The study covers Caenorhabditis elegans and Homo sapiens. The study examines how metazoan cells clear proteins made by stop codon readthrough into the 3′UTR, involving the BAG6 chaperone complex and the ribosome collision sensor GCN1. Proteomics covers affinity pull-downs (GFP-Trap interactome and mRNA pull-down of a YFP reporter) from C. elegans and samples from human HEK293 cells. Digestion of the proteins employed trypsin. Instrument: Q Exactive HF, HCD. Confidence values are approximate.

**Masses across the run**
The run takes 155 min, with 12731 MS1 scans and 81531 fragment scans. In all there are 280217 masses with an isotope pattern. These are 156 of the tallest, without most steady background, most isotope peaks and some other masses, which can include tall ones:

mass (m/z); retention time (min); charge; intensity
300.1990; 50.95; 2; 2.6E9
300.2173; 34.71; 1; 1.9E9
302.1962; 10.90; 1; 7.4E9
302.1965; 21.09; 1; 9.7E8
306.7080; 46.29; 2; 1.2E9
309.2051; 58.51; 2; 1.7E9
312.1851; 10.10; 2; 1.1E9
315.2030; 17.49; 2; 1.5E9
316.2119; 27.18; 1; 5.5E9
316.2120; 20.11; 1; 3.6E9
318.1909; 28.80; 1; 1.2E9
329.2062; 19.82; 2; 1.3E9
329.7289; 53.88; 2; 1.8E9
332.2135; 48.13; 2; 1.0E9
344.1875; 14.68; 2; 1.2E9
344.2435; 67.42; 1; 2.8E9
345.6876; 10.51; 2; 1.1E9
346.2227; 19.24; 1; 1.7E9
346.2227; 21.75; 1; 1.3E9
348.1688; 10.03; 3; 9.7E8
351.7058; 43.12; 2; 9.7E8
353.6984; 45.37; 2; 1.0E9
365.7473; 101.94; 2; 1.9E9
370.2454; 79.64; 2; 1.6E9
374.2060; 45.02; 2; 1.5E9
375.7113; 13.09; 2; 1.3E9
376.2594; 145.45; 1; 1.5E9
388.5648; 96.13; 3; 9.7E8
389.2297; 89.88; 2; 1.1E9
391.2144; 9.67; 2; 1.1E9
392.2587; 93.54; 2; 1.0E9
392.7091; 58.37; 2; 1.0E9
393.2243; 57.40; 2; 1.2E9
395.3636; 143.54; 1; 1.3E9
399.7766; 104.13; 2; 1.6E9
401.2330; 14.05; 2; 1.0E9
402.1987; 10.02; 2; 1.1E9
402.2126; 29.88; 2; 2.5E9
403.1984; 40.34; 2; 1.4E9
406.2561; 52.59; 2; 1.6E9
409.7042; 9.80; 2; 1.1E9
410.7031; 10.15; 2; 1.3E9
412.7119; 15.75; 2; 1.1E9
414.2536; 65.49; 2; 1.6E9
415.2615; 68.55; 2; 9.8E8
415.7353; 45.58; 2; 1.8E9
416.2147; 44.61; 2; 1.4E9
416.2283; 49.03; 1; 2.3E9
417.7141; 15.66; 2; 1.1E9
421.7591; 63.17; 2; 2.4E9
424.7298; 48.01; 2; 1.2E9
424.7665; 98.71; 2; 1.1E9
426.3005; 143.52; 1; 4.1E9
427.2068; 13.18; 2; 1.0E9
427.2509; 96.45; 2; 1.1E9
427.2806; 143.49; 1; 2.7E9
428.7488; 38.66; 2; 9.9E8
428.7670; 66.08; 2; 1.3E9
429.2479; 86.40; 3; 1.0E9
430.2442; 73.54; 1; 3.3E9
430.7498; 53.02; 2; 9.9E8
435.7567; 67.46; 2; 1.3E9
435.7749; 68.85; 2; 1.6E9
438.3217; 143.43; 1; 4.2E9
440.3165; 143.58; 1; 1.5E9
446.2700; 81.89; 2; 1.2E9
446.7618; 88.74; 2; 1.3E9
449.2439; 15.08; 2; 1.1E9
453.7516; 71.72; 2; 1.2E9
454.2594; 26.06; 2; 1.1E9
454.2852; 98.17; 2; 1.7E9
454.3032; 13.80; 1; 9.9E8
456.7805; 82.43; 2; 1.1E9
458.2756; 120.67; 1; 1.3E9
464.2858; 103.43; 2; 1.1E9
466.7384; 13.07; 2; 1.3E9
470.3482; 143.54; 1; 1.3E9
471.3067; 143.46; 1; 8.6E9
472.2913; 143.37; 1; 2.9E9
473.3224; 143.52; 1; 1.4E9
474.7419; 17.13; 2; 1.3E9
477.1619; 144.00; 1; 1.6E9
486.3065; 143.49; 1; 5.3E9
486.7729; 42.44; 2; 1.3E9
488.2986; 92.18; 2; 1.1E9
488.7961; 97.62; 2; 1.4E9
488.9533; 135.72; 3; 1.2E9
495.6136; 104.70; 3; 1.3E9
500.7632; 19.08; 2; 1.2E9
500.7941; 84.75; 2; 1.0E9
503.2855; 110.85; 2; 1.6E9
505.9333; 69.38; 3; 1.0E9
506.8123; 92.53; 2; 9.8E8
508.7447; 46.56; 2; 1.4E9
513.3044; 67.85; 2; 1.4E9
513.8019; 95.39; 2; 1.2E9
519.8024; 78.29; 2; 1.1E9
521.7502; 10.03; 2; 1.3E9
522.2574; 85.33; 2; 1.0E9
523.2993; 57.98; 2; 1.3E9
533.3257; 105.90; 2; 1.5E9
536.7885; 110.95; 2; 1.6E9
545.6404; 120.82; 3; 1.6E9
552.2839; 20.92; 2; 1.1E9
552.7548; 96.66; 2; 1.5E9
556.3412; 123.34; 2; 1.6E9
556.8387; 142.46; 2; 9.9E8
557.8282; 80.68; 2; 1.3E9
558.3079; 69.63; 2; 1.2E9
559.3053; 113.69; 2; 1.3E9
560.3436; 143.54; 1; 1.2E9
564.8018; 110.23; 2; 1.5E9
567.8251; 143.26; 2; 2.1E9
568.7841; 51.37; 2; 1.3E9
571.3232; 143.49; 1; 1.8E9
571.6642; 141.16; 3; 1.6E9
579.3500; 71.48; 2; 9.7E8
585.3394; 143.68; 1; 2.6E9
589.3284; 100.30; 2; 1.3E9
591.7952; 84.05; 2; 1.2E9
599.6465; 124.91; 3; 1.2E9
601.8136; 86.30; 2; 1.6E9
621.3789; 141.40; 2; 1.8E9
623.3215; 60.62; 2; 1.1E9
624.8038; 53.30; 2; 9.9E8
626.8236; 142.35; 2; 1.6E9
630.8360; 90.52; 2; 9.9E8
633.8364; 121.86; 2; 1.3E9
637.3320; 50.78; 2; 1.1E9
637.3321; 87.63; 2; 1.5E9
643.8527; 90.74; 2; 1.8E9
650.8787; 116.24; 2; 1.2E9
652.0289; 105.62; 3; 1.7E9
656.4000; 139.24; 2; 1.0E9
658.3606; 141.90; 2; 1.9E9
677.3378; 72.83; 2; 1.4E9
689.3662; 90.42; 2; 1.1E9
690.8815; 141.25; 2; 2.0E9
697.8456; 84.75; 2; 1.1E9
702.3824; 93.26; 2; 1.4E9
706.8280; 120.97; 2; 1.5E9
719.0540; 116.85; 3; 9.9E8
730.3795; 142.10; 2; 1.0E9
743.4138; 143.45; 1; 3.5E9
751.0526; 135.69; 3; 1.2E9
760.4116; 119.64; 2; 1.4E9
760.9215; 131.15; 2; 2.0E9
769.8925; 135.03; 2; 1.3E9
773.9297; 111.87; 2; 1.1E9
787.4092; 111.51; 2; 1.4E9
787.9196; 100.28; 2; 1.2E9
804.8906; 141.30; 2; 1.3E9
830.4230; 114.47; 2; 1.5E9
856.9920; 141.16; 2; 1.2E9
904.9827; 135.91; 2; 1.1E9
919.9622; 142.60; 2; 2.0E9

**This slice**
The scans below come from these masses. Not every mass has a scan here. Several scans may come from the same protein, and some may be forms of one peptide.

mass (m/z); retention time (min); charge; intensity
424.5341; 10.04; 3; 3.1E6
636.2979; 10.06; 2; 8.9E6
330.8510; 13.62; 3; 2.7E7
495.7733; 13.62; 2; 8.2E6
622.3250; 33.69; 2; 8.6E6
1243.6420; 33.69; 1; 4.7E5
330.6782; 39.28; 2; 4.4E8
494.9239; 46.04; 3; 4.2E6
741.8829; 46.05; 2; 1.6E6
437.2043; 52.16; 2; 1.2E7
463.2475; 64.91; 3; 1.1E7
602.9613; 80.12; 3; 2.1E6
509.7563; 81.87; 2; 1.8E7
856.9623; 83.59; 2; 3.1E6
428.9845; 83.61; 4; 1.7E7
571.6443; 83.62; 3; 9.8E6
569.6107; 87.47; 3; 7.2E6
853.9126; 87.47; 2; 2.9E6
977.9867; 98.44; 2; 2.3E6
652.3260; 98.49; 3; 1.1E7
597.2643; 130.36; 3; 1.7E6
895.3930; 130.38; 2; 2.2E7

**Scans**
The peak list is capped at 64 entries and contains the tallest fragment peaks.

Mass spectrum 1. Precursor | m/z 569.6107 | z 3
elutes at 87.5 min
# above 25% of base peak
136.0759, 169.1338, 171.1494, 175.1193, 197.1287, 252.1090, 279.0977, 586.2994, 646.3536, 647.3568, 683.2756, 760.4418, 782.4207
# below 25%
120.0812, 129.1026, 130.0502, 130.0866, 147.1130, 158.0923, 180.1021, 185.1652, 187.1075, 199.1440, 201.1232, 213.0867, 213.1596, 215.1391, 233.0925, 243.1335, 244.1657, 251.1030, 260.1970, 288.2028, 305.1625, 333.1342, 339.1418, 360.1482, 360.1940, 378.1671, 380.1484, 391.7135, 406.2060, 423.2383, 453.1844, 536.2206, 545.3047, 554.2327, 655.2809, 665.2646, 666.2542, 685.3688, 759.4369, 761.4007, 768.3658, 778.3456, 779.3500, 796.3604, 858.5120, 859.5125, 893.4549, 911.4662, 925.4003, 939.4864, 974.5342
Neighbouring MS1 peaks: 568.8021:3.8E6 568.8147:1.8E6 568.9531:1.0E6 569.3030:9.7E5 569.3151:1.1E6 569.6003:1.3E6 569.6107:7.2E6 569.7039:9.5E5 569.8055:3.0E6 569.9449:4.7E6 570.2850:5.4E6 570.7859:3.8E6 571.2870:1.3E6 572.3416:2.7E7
Peaks accounted for: y1 = 175.1193; y3 = 423.2383; y4 = 586.2994; y5 = 685.3688; y6 = 782.4207; y6++ = 391.7135; y7 = 911.4662; b2 = 252.1090; b3 = 339.1418; b5 = 453.1844; b6 = 554.2327; b7 = 683.2756; b8 = 796.3604; b9 = 925.4003; y1-NH3 = 158.0923; y2-NH3 = 305.1625; y3-NH3 = 406.2060; y7-H2O = 893.4549; b6-H2O = 536.2206; b7-H2O = 665.2646; b7-NH3 = 666.2542; b7-H2O++ = 333.1342; b8-H2O = 778.3456; a7 = 655.2809; a8 = 768.3658; internal PV-CO = 169.1338; internal PV = 197.1287; internal EL-CO = 215.1391; internal EL = 243.1335; internal PVY = 360.1940; immonium F = 120.0812; immonium Y = 136.0759
Sequences that fit: {"HNSGGTELEPVYTFR": "near certain"}
From: Striatin N-terminal domain-containing protein (cash-1, A0A486WY88)

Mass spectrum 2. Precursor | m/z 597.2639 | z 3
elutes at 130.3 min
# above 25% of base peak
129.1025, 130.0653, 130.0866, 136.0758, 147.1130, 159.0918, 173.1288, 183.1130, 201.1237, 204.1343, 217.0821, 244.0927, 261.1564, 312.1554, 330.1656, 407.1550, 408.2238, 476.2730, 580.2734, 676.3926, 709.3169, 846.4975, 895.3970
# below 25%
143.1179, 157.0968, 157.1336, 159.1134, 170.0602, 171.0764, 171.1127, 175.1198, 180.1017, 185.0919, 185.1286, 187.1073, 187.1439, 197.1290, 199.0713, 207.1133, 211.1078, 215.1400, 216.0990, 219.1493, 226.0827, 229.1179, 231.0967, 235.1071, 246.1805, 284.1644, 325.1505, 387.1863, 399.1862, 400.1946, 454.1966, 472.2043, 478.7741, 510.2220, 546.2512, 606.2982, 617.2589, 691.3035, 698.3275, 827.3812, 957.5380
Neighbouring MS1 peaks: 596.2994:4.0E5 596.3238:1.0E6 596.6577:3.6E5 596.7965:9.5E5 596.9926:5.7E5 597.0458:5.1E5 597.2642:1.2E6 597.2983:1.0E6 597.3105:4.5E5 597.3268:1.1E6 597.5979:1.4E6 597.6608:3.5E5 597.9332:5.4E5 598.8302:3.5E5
Peaks accounted for: y1 = 147.1130; y2 = 204.1343; y3 = 261.1564; y4 = 408.2238; y6 = 580.2734; y7 = 709.3169; b2 = 229.1179; b4 = 472.2043; y1-H2O = 129.1025; y1-NH3 = 130.0866; y2-NH3 = 187.1073; y7-H2O = 691.3035; b2-H2O = 211.1078; b3-H2O = 325.1505; b4-H2O = 454.1966; b5-H2O = 617.2589; a2 = 201.1237; precursor++ = 895.3970; internal NE-CO = 216.0990; internal NE-H2O = 226.0827; internal NE = 244.0927; internal NEY = 407.1550; immonium Y = 136.0758; immonium W = 159.0918
Sequences that fit: {"EVNEYLM(+15.99)WEGDFGGK": "near certain"}
From: Probable elongation factor 1-gamma (eef-1G, P54412)

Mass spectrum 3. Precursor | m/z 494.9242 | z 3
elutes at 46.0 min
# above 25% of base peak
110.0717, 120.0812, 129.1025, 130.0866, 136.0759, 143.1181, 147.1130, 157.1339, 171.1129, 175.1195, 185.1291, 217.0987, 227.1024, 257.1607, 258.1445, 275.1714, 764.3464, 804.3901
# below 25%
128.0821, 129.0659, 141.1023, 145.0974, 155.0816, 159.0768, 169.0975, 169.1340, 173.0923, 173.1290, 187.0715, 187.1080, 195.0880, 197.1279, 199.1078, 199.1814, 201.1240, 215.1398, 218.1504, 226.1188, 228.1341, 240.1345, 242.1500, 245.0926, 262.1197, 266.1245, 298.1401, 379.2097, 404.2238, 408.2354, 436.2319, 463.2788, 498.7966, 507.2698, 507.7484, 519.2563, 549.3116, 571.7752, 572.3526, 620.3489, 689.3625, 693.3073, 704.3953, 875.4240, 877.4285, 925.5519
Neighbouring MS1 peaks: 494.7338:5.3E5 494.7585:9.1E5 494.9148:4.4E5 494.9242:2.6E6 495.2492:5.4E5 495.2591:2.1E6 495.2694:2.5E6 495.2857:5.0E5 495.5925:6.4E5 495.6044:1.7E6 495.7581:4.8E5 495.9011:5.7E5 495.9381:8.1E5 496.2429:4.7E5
Peaks accounted for: y1 = 147.1130; y2 = 275.1714; y6 = 693.3073; y7 = 764.3464; y8 = 877.4285; y9++ = 507.7484; y11++ = 571.7752; b2 = 171.1129; b3 = 228.1341; y1-H2O = 129.1025; y1-NH3 = 130.0866; y2-H2O = 257.1607; y2-NH3 = 258.1445; a2 = 143.1181; internal AGI = 242.1500; internal AGH = 266.1245; internal IAGH = 379.2097; immonium H = 110.0717
Sequences that fit: {"VAGIAGHIASTDDQK": "near certain"}
From: Dehydrogenase/reductase SDR family member 4 (dhrs-4, G5EGA6)

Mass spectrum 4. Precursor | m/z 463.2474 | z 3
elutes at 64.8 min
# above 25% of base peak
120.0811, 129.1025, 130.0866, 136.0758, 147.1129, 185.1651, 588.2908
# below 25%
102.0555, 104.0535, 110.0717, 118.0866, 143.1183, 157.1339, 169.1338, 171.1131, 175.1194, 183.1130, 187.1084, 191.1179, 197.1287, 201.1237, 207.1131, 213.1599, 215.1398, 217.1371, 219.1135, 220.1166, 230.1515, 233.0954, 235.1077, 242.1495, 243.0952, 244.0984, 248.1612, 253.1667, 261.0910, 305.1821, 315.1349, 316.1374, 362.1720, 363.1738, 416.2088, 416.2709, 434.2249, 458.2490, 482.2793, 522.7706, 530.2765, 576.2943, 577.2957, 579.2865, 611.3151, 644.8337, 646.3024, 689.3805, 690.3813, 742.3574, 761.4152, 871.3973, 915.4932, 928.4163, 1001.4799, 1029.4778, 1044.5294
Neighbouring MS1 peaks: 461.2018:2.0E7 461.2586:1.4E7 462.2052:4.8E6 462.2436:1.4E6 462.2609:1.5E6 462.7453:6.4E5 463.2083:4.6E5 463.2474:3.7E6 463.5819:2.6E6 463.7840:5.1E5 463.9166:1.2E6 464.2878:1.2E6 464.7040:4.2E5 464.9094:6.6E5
Peaks accounted for: y1 = 147.1129; y2 = 248.1612; y3 = 305.1821; y4 = 434.2249; y6 = 646.3024; y8 = 915.4932; y8++ = 458.2490; y9 = 1044.5294; y9++ = 522.7706; y10++ = 588.2908; y11++ = 644.8337; b2 = 213.1599; y1-H2O = 129.1025; y1-NH3 = 130.0866; y2-H2O = 230.1515; y10-H2O++ = 579.2865; a2 = 185.1651; internal ME-CO = 233.0954; internal ME = 261.0910; internal MEIR = 530.2765; immonium E = 102.0555; immonium M = 104.0535
Sequences that fit: {"VIMEIRPDEGTK": "near certain"}
From: Fatty acid synthase (fasn-1, P91871)

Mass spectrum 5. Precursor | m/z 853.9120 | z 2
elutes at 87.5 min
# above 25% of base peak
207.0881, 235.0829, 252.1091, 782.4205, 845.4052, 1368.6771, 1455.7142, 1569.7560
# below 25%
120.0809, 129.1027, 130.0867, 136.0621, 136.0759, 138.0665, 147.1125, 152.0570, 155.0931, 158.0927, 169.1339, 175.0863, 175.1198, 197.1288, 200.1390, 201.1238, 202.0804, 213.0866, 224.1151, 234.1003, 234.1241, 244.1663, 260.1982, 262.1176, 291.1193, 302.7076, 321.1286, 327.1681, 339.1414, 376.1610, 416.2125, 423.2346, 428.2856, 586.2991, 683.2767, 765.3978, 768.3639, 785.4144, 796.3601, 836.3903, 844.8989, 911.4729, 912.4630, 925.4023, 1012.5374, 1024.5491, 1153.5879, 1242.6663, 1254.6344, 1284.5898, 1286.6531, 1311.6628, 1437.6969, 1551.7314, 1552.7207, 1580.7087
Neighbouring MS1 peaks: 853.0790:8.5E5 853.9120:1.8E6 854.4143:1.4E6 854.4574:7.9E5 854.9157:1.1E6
Same neutral mass as scan 1, at another charge and at about the same time. Recurring here: that scan's b7, b8, b9, y1, y3, y4, y6 and y7.
Peaks accounted for: y1 = 175.1198; y3 = 423.2346; y4 = 586.2991; y6 = 782.4205; y7 = 911.4729; y8 = 1024.5491; y9 = 1153.5879; y10 = 1254.6344; y11 = 1311.6628; y12 = 1368.6771; y13 = 1455.7142; y14 = 1569.7560; b2 = 252.1091; b3 = 339.1414; b7 = 683.2767; b8 = 796.3601; b9 = 925.4023; b12 = 1284.5898; y1-NH3 = 158.0927; y6-NH3 = 765.3978; y13-H2O = 1437.6969; y14-H2O = 1551.7314; y14-NH3 = 1552.7207; b2-H2O = 234.1003; b2-NH3 = 235.0829; b3-H2O = 321.1286; a2 = 224.1151; a8 = 768.3639; precursor-H2O++ = 844.8989; precursor-NH3++ = 845.4052; internal PV-CO = 169.1339; internal PV = 197.1288; internal NS = 202.0804; immonium F = 120.0809; immonium Y = 136.0759
Sequences that fit: {"HNSGGTELEPVYTFR": "near certain"}
From: Striatin N-terminal domain-containing protein (cash-1, A0A486WY88)

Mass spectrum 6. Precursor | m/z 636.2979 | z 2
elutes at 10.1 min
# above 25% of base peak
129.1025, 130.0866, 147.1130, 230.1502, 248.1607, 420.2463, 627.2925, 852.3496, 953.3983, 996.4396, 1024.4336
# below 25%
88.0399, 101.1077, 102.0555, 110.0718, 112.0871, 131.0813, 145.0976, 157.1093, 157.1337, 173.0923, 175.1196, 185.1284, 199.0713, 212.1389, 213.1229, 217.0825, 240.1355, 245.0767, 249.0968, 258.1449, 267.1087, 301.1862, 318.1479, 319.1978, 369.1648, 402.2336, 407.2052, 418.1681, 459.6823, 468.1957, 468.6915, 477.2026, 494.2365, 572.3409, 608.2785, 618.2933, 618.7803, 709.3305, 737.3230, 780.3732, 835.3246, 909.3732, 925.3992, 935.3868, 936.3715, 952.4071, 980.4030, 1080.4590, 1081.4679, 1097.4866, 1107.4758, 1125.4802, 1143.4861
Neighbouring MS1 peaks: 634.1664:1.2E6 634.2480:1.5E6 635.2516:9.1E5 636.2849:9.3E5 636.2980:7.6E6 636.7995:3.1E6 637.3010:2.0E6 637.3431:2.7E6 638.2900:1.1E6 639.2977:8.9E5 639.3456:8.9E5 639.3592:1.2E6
Peaks accounted for: y1 = 147.1130; y2 = 248.1607; y3 = 319.1978; y4 = 420.2463; b3 = 407.2052; b4 = 494.2365; b5 = 608.2785; b6 = 737.3230; b6++ = 369.1648; b7 = 852.3496; b8 = 953.3983; b8++ = 477.2026; b9 = 1024.4336; b10 = 1125.4802; y1-H2O = 129.1025; y1-NH3 = 130.0866; y2-H2O = 230.1502; y3-H2O = 301.1862; y4-H2O = 402.2336; b7-NH3 = 835.3246; b7-NH3++ = 418.1681; b8-H2O = 935.3868; b8-NH3 = 936.3715; b8-H2O++ = 468.1957; b8-NH3++ = 468.6915; b10-H2O = 1107.4758; a6 = 709.3305; a8 = 925.3992; a9 = 996.4396; a10 = 1097.4866; precursor-H2O++ = 627.2925; internal TA-CO = 145.0976; internal TA = 173.0923; internal DT-H2O = 199.0713; internal DT = 217.0825; internal ED = 245.0767; immonium D = 88.0399; immonium K = 101.1077; immonium E = 102.0555; immonium R-NH3 = 112.0871
Sequences that fit: {"RSYSNEDTATK": "near certain"}
From: Probable elongation factor 1-gamma (eef-1G, P54412)

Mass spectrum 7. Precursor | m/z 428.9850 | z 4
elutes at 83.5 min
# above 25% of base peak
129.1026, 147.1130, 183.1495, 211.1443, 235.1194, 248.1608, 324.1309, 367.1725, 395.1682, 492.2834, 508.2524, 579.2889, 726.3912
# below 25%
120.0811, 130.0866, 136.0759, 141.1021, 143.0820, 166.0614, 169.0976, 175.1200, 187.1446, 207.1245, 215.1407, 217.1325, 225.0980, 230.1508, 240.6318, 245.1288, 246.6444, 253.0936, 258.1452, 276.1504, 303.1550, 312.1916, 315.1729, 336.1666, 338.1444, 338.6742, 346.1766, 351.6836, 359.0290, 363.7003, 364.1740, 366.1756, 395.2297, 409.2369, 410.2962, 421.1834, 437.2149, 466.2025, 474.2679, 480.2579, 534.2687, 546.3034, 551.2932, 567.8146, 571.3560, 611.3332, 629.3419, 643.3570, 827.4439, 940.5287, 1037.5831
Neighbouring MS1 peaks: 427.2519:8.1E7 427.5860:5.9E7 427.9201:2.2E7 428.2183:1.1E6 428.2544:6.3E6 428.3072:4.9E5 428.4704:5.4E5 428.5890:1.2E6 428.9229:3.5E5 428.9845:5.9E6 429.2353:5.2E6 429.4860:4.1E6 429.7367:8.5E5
Peaks accounted for: y1 = 147.1130; y2 = 248.1608; y3 = 395.2297; y4 = 492.2834; y4++ = 246.6444; y5 = 629.3419; y5++ = 315.1729; y6 = 726.3912; y6++ = 363.7003; y7 = 827.4439; y8 = 940.5287; y9 = 1037.5831; y10++ = 567.8146; b2 = 143.0820; b4 = 395.1682; b5 = 508.2524; b6 = 579.2889; b7++ = 338.6742; y1-H2O = 129.1026; y1-NH3 = 130.0866; y2-H2O = 230.1508; y4-H2O = 474.2679; a4 = 367.1725; a5 = 480.2579; a6 = 551.2932; internal AP-CO = 141.1021; internal AP = 169.0976; internal PI-CO = 183.1495; internal IT-CO = 187.1446; internal PH-CO = 207.1245; internal PI = 211.1443; internal IT = 215.1407; internal PF-CO = 217.1325; internal DH-CO = 225.0980; internal PH = 235.1194; internal PF = 245.1288; internal DH = 253.0936; internal PIT = 312.1916; internal ADH = 324.1309; internal TPH = 336.1666; internal PFT = 346.1766; internal DHI = 366.1756; internal ADHI = 437.2149; internal PITPH = 546.3034; internal PPITPH = 643.3570; immonium F = 120.0811
Sequences that fit: {"AADHIAPPITPHPFTK": "near certain"}
From: Fatty acid synthase (fasn-1, P91871)

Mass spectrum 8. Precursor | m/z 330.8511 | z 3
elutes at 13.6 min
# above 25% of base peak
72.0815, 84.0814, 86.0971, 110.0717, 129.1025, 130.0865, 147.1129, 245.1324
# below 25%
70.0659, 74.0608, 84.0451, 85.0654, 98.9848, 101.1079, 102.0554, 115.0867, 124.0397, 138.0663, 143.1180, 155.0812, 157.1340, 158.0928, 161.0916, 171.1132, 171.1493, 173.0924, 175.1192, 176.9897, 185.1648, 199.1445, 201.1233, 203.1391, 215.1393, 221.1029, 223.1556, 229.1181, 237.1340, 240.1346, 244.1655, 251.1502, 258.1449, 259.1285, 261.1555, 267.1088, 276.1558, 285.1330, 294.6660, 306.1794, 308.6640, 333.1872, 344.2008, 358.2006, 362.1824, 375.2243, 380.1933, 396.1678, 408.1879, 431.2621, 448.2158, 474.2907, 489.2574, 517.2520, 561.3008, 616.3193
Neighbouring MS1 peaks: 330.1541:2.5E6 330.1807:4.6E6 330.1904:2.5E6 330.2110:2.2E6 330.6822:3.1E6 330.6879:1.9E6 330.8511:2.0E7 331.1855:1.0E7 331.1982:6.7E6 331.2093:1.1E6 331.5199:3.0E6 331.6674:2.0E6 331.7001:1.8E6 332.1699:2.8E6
Peaks accounted for: y1 = 147.1129; y1++ = 74.0608; y2 = 276.1558; y3 = 375.2243; y4 = 474.2907; y5++ = 306.1794; b2 = 251.1502; b3 = 380.1933; b4 = 517.2520; b4++ = 259.1285; b5 = 616.3193; b5++ = 308.6640; b6++ = 358.2006; y1-H2O = 129.1025; y1-NH3 = 130.0865; y2-H2O = 258.1449; b3-H2O = 362.1824; a2 = 223.1556; a4 = 489.2574; internal VV-CO = 171.1493; internal VV = 199.1445; internal VE-CO = 201.1233; internal VE = 229.1181; internal HV = 237.1340; internal EH = 267.1088; immonium V = 72.0815; immonium E-H2O = 84.0451; immonium K-NH3 = 84.0814; immonium L/I = 86.0971; immonium K = 101.1079; immonium E = 102.0554; immonium H = 110.0717
Sequences that fit: {"HLEHVVEK": "near certain"}
From: Fatty acid synthase (fasn-1, P91871)

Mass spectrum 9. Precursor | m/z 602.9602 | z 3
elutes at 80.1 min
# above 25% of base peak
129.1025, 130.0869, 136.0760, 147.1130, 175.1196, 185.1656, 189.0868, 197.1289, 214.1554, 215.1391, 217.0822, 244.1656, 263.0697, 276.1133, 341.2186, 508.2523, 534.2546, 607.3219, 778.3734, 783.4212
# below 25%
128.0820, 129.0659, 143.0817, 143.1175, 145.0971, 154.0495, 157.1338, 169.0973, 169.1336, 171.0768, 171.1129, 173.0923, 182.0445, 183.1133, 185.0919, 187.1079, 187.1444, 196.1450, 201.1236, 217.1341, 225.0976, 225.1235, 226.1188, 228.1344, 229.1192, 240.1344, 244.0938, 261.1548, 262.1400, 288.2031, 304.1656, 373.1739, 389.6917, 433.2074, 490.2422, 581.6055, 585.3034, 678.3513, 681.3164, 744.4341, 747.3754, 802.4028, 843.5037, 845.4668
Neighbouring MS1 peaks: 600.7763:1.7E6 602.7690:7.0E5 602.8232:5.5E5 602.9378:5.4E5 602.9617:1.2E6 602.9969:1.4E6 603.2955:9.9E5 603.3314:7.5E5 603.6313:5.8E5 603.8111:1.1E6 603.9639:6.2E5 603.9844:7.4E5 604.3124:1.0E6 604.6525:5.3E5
Peaks accounted for: y1 = 147.1130; y2 = 261.1548; y4 = 433.2074; y5 = 534.2546; y6 = 681.3164; y7 = 778.3734; y7++ = 389.6917; b2 = 225.0976; b5 = 508.2523; b6 = 607.3219; b6++ = 304.1656; b7 = 678.3513; y1-H2O = 129.1025; y1-NH3 = 130.0869; b5-H2O = 490.2422; b8-H2O = 747.3754; immonium Y = 136.0760
Sequences that fit: {"HSPSVVASTYPFTGDNK": "near certain"}
From: ATP-citrate synthase (acly-2, P90731)

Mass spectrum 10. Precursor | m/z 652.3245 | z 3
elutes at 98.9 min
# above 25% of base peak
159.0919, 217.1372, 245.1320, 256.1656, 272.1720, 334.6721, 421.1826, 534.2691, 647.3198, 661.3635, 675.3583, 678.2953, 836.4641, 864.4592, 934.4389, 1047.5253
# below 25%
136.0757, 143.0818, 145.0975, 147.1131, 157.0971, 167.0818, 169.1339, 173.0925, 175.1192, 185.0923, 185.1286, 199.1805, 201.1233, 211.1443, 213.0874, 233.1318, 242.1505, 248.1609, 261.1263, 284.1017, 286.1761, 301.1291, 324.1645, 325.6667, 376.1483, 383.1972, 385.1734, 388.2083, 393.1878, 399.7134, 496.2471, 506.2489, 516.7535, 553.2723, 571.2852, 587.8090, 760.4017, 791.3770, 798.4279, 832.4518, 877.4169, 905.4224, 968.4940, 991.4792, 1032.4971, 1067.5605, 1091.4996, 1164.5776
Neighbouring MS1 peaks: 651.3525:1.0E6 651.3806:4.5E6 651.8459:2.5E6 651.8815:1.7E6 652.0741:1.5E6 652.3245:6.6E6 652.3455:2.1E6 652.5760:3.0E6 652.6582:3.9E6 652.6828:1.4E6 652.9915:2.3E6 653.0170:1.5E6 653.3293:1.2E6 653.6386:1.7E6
Peaks accounted for: y1 = 147.1131; y2 = 248.1609; y4 = 506.2489; y6 = 678.2953; y7 = 791.3770; y8 = 905.4224; y9 = 1091.4996; b5 = 571.2852; b6++ = 334.6721; b7++ = 383.1972; b8 = 864.4592; b10 = 1164.5776; b4-H2O = 496.2471; b5-H2O = 553.2723; b6-H2O++ = 325.6667; a8 = 836.4641; immonium W = 159.0919
Sequences that fit: {"EIRDGPPVWNIGDEETK": "near certain"}
From: Fatty acid synthase (fasn-1, P91871)

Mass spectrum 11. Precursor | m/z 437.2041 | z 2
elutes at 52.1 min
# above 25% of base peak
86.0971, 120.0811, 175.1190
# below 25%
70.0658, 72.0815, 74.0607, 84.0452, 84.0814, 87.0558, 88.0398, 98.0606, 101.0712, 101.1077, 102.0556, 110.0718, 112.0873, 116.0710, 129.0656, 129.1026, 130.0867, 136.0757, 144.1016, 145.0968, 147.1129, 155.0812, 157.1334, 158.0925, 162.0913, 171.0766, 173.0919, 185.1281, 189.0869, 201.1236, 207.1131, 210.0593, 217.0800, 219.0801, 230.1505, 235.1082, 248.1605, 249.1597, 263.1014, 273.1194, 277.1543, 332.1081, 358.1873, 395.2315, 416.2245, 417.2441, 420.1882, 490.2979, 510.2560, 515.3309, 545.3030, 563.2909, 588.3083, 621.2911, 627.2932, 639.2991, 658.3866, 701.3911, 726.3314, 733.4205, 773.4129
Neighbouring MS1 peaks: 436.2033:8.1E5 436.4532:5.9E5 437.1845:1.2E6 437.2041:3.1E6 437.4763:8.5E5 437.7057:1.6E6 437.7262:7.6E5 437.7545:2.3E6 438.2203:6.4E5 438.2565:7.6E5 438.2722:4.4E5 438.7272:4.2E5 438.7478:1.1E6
Peaks accounted for: y1 = 147.1129; y2 = 248.1605; y3 = 395.2315; b2 = 217.0800; b3 = 332.1081; y1-H2O = 129.1026; y1-NH3 = 130.0867; y2-H2O = 230.1505; a1 = 102.0556; a2 = 189.0869; immonium T = 74.0607; immonium E-H2O = 84.0452; immonium K-NH3 = 84.0814; immonium D = 88.0398; immonium K = 101.1077; immonium F = 120.0811
Sequences that fit: {"ESDFFTK": "toss-up"}
From: Vacuolar protein sorting-associated protein 54 (VPS54, Q9P1Q0, Homo sapiens), if the peptide is right

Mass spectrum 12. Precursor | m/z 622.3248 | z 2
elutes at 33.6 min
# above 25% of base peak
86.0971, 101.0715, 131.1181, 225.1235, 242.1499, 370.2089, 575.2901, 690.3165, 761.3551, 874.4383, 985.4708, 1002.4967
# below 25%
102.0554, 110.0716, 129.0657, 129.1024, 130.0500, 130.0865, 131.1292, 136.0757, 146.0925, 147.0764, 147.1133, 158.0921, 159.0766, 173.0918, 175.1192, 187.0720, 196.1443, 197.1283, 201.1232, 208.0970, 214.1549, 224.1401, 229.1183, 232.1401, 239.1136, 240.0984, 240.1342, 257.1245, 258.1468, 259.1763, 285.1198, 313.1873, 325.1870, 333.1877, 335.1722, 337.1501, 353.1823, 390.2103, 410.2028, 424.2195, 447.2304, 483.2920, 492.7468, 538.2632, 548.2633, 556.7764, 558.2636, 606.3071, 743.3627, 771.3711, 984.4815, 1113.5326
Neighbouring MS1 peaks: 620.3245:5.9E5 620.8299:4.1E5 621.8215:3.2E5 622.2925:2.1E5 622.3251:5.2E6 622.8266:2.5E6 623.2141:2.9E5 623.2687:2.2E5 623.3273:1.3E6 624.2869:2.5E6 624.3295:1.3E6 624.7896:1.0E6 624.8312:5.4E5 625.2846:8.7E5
Peaks accounted for: y1 = 175.1192; y2 = 232.1401; y3 = 333.1877; y4 = 390.2103; y5 = 447.2304; y6 = 575.2901; y7 = 690.3165; y8 = 761.3551; y9 = 874.4383; y10 = 1002.4967; b2 = 242.1499; b3 = 370.2089; b4 = 483.2920; y1-NH3 = 158.0921; y6-NH3 = 558.2636; y7-NH3++ = 337.1501; y10-H2O = 984.4815; y10-NH3 = 985.4708; y10-H2O++ = 492.7468; y11-NH3 = 1113.5326; y11-H2O++ = 556.7764; b2-H2O = 224.1401; b2-NH3 = 225.1235; b3-NH3 = 353.1823; a2 = 214.1549; internal GT = 159.0766; internal AD = 187.0720; internal QQ = 257.1245; internal QLA = 313.1873; immonium L/I = 86.0971; immonium Q = 101.0715
Sequences that fit: {"LQQLADQGGTGR": "near certain"}
From: Fatty acid synthase (fasn-1, P91871)

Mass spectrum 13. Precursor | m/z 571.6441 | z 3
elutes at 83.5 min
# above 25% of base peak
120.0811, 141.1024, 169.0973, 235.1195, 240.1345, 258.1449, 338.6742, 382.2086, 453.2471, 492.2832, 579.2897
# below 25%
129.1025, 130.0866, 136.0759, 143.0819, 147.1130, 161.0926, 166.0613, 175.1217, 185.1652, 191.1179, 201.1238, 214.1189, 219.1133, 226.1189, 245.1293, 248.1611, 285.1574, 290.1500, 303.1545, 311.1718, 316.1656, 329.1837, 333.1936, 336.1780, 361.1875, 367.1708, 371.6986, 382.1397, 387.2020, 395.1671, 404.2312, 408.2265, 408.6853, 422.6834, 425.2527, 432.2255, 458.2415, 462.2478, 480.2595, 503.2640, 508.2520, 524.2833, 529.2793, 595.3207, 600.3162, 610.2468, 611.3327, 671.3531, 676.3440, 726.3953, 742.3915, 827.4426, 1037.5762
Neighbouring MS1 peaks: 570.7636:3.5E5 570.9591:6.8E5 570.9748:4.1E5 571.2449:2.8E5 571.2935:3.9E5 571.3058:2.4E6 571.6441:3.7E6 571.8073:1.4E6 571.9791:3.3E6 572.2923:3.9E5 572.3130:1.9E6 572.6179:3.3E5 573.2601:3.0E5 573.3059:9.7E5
Same neutral mass as scan 7, in a different charge state and at about the same time. Recurring here: scan 7's b6, b7++, y1, y2, y4, y6, y7 and y9.
Peaks accounted for: y1 = 147.1130; y2 = 248.1611; y4 = 492.2832; y6 = 726.3953; y7 = 827.4426; y9 = 1037.5762; y14+++ = 524.2833; b2 = 143.0819; b4 = 395.1671; b5 = 508.2520; b6 = 579.2897; b6++ = 290.1500; b7 = 676.3440; b7++ = 338.6742; b8++ = 387.2020; y1-H2O = 129.1025; y1-NH3 = 130.0866; a4 = 367.1708; a5 = 480.2595; immonium F = 120.0811
Sequences that fit: {"AADHIAPPITPHPFTK": "near certain"}
From: Fatty acid synthase (fasn-1, P91871)

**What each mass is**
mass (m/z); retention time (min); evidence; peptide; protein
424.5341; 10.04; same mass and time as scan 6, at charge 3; RSYSNEDTATK; eef-1G
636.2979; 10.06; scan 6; RSYSNEDTATK; eef-1G
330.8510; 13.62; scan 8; HLEHVVEK; fasn-1
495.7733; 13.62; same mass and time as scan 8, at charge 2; HLEHVVEK; fasn-1
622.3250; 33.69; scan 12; LQQLADQGGTGR; fasn-1
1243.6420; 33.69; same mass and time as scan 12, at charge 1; LQQLADQGGTGR; fasn-1
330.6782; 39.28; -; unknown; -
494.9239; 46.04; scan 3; VAGIAGHIASTDDQK; dhrs-4
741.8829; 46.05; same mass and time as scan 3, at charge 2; VAGIAGHIASTDDQK; dhrs-4
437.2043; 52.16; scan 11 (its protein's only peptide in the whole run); ESDFFTK (uncertain); VPS54, if the peptide is right (rests on one peptide)
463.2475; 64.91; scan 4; VIMEIRPDEGTK; fasn-1
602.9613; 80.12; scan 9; HSPSVVASTYPFTGDNK; acly-2
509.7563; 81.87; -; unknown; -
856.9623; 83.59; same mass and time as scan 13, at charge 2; AADHIAPPITPHPFTK; fasn-1
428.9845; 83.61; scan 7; AADHIAPPITPHPFTK; fasn-1
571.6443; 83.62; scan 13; AADHIAPPITPHPFTK; fasn-1
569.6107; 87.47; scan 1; HNSGGTELEPVYTFR; cash-1
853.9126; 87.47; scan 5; HNSGGTELEPVYTFR; cash-1
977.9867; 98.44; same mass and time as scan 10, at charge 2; EIRDGPPVWNIGDEETK; fasn-1
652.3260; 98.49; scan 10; EIRDGPPVWNIGDEETK; fasn-1
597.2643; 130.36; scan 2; EVNEYLM(+15.99)WEGDFGGK; eef-1G
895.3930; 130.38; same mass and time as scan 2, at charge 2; EVNEYLM(+15.99)WEGDFGGK; eef-1G

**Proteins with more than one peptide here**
- Scans 2 and 6: 2 peptides of Probable elongation factor 1-gamma (eef-1G, P54412). These scans cover residues 258-268 and 375-389 of its 398 residues.
- Scans 4, 7, 8, 10, 12 and 13: 5 peptides of Fatty acid synthase (fasn-1, P91871). These scans cover residues 442-457, 1109-1116, 1563-1579, 1945-1956 and 2279-2290 of its 2613 residues.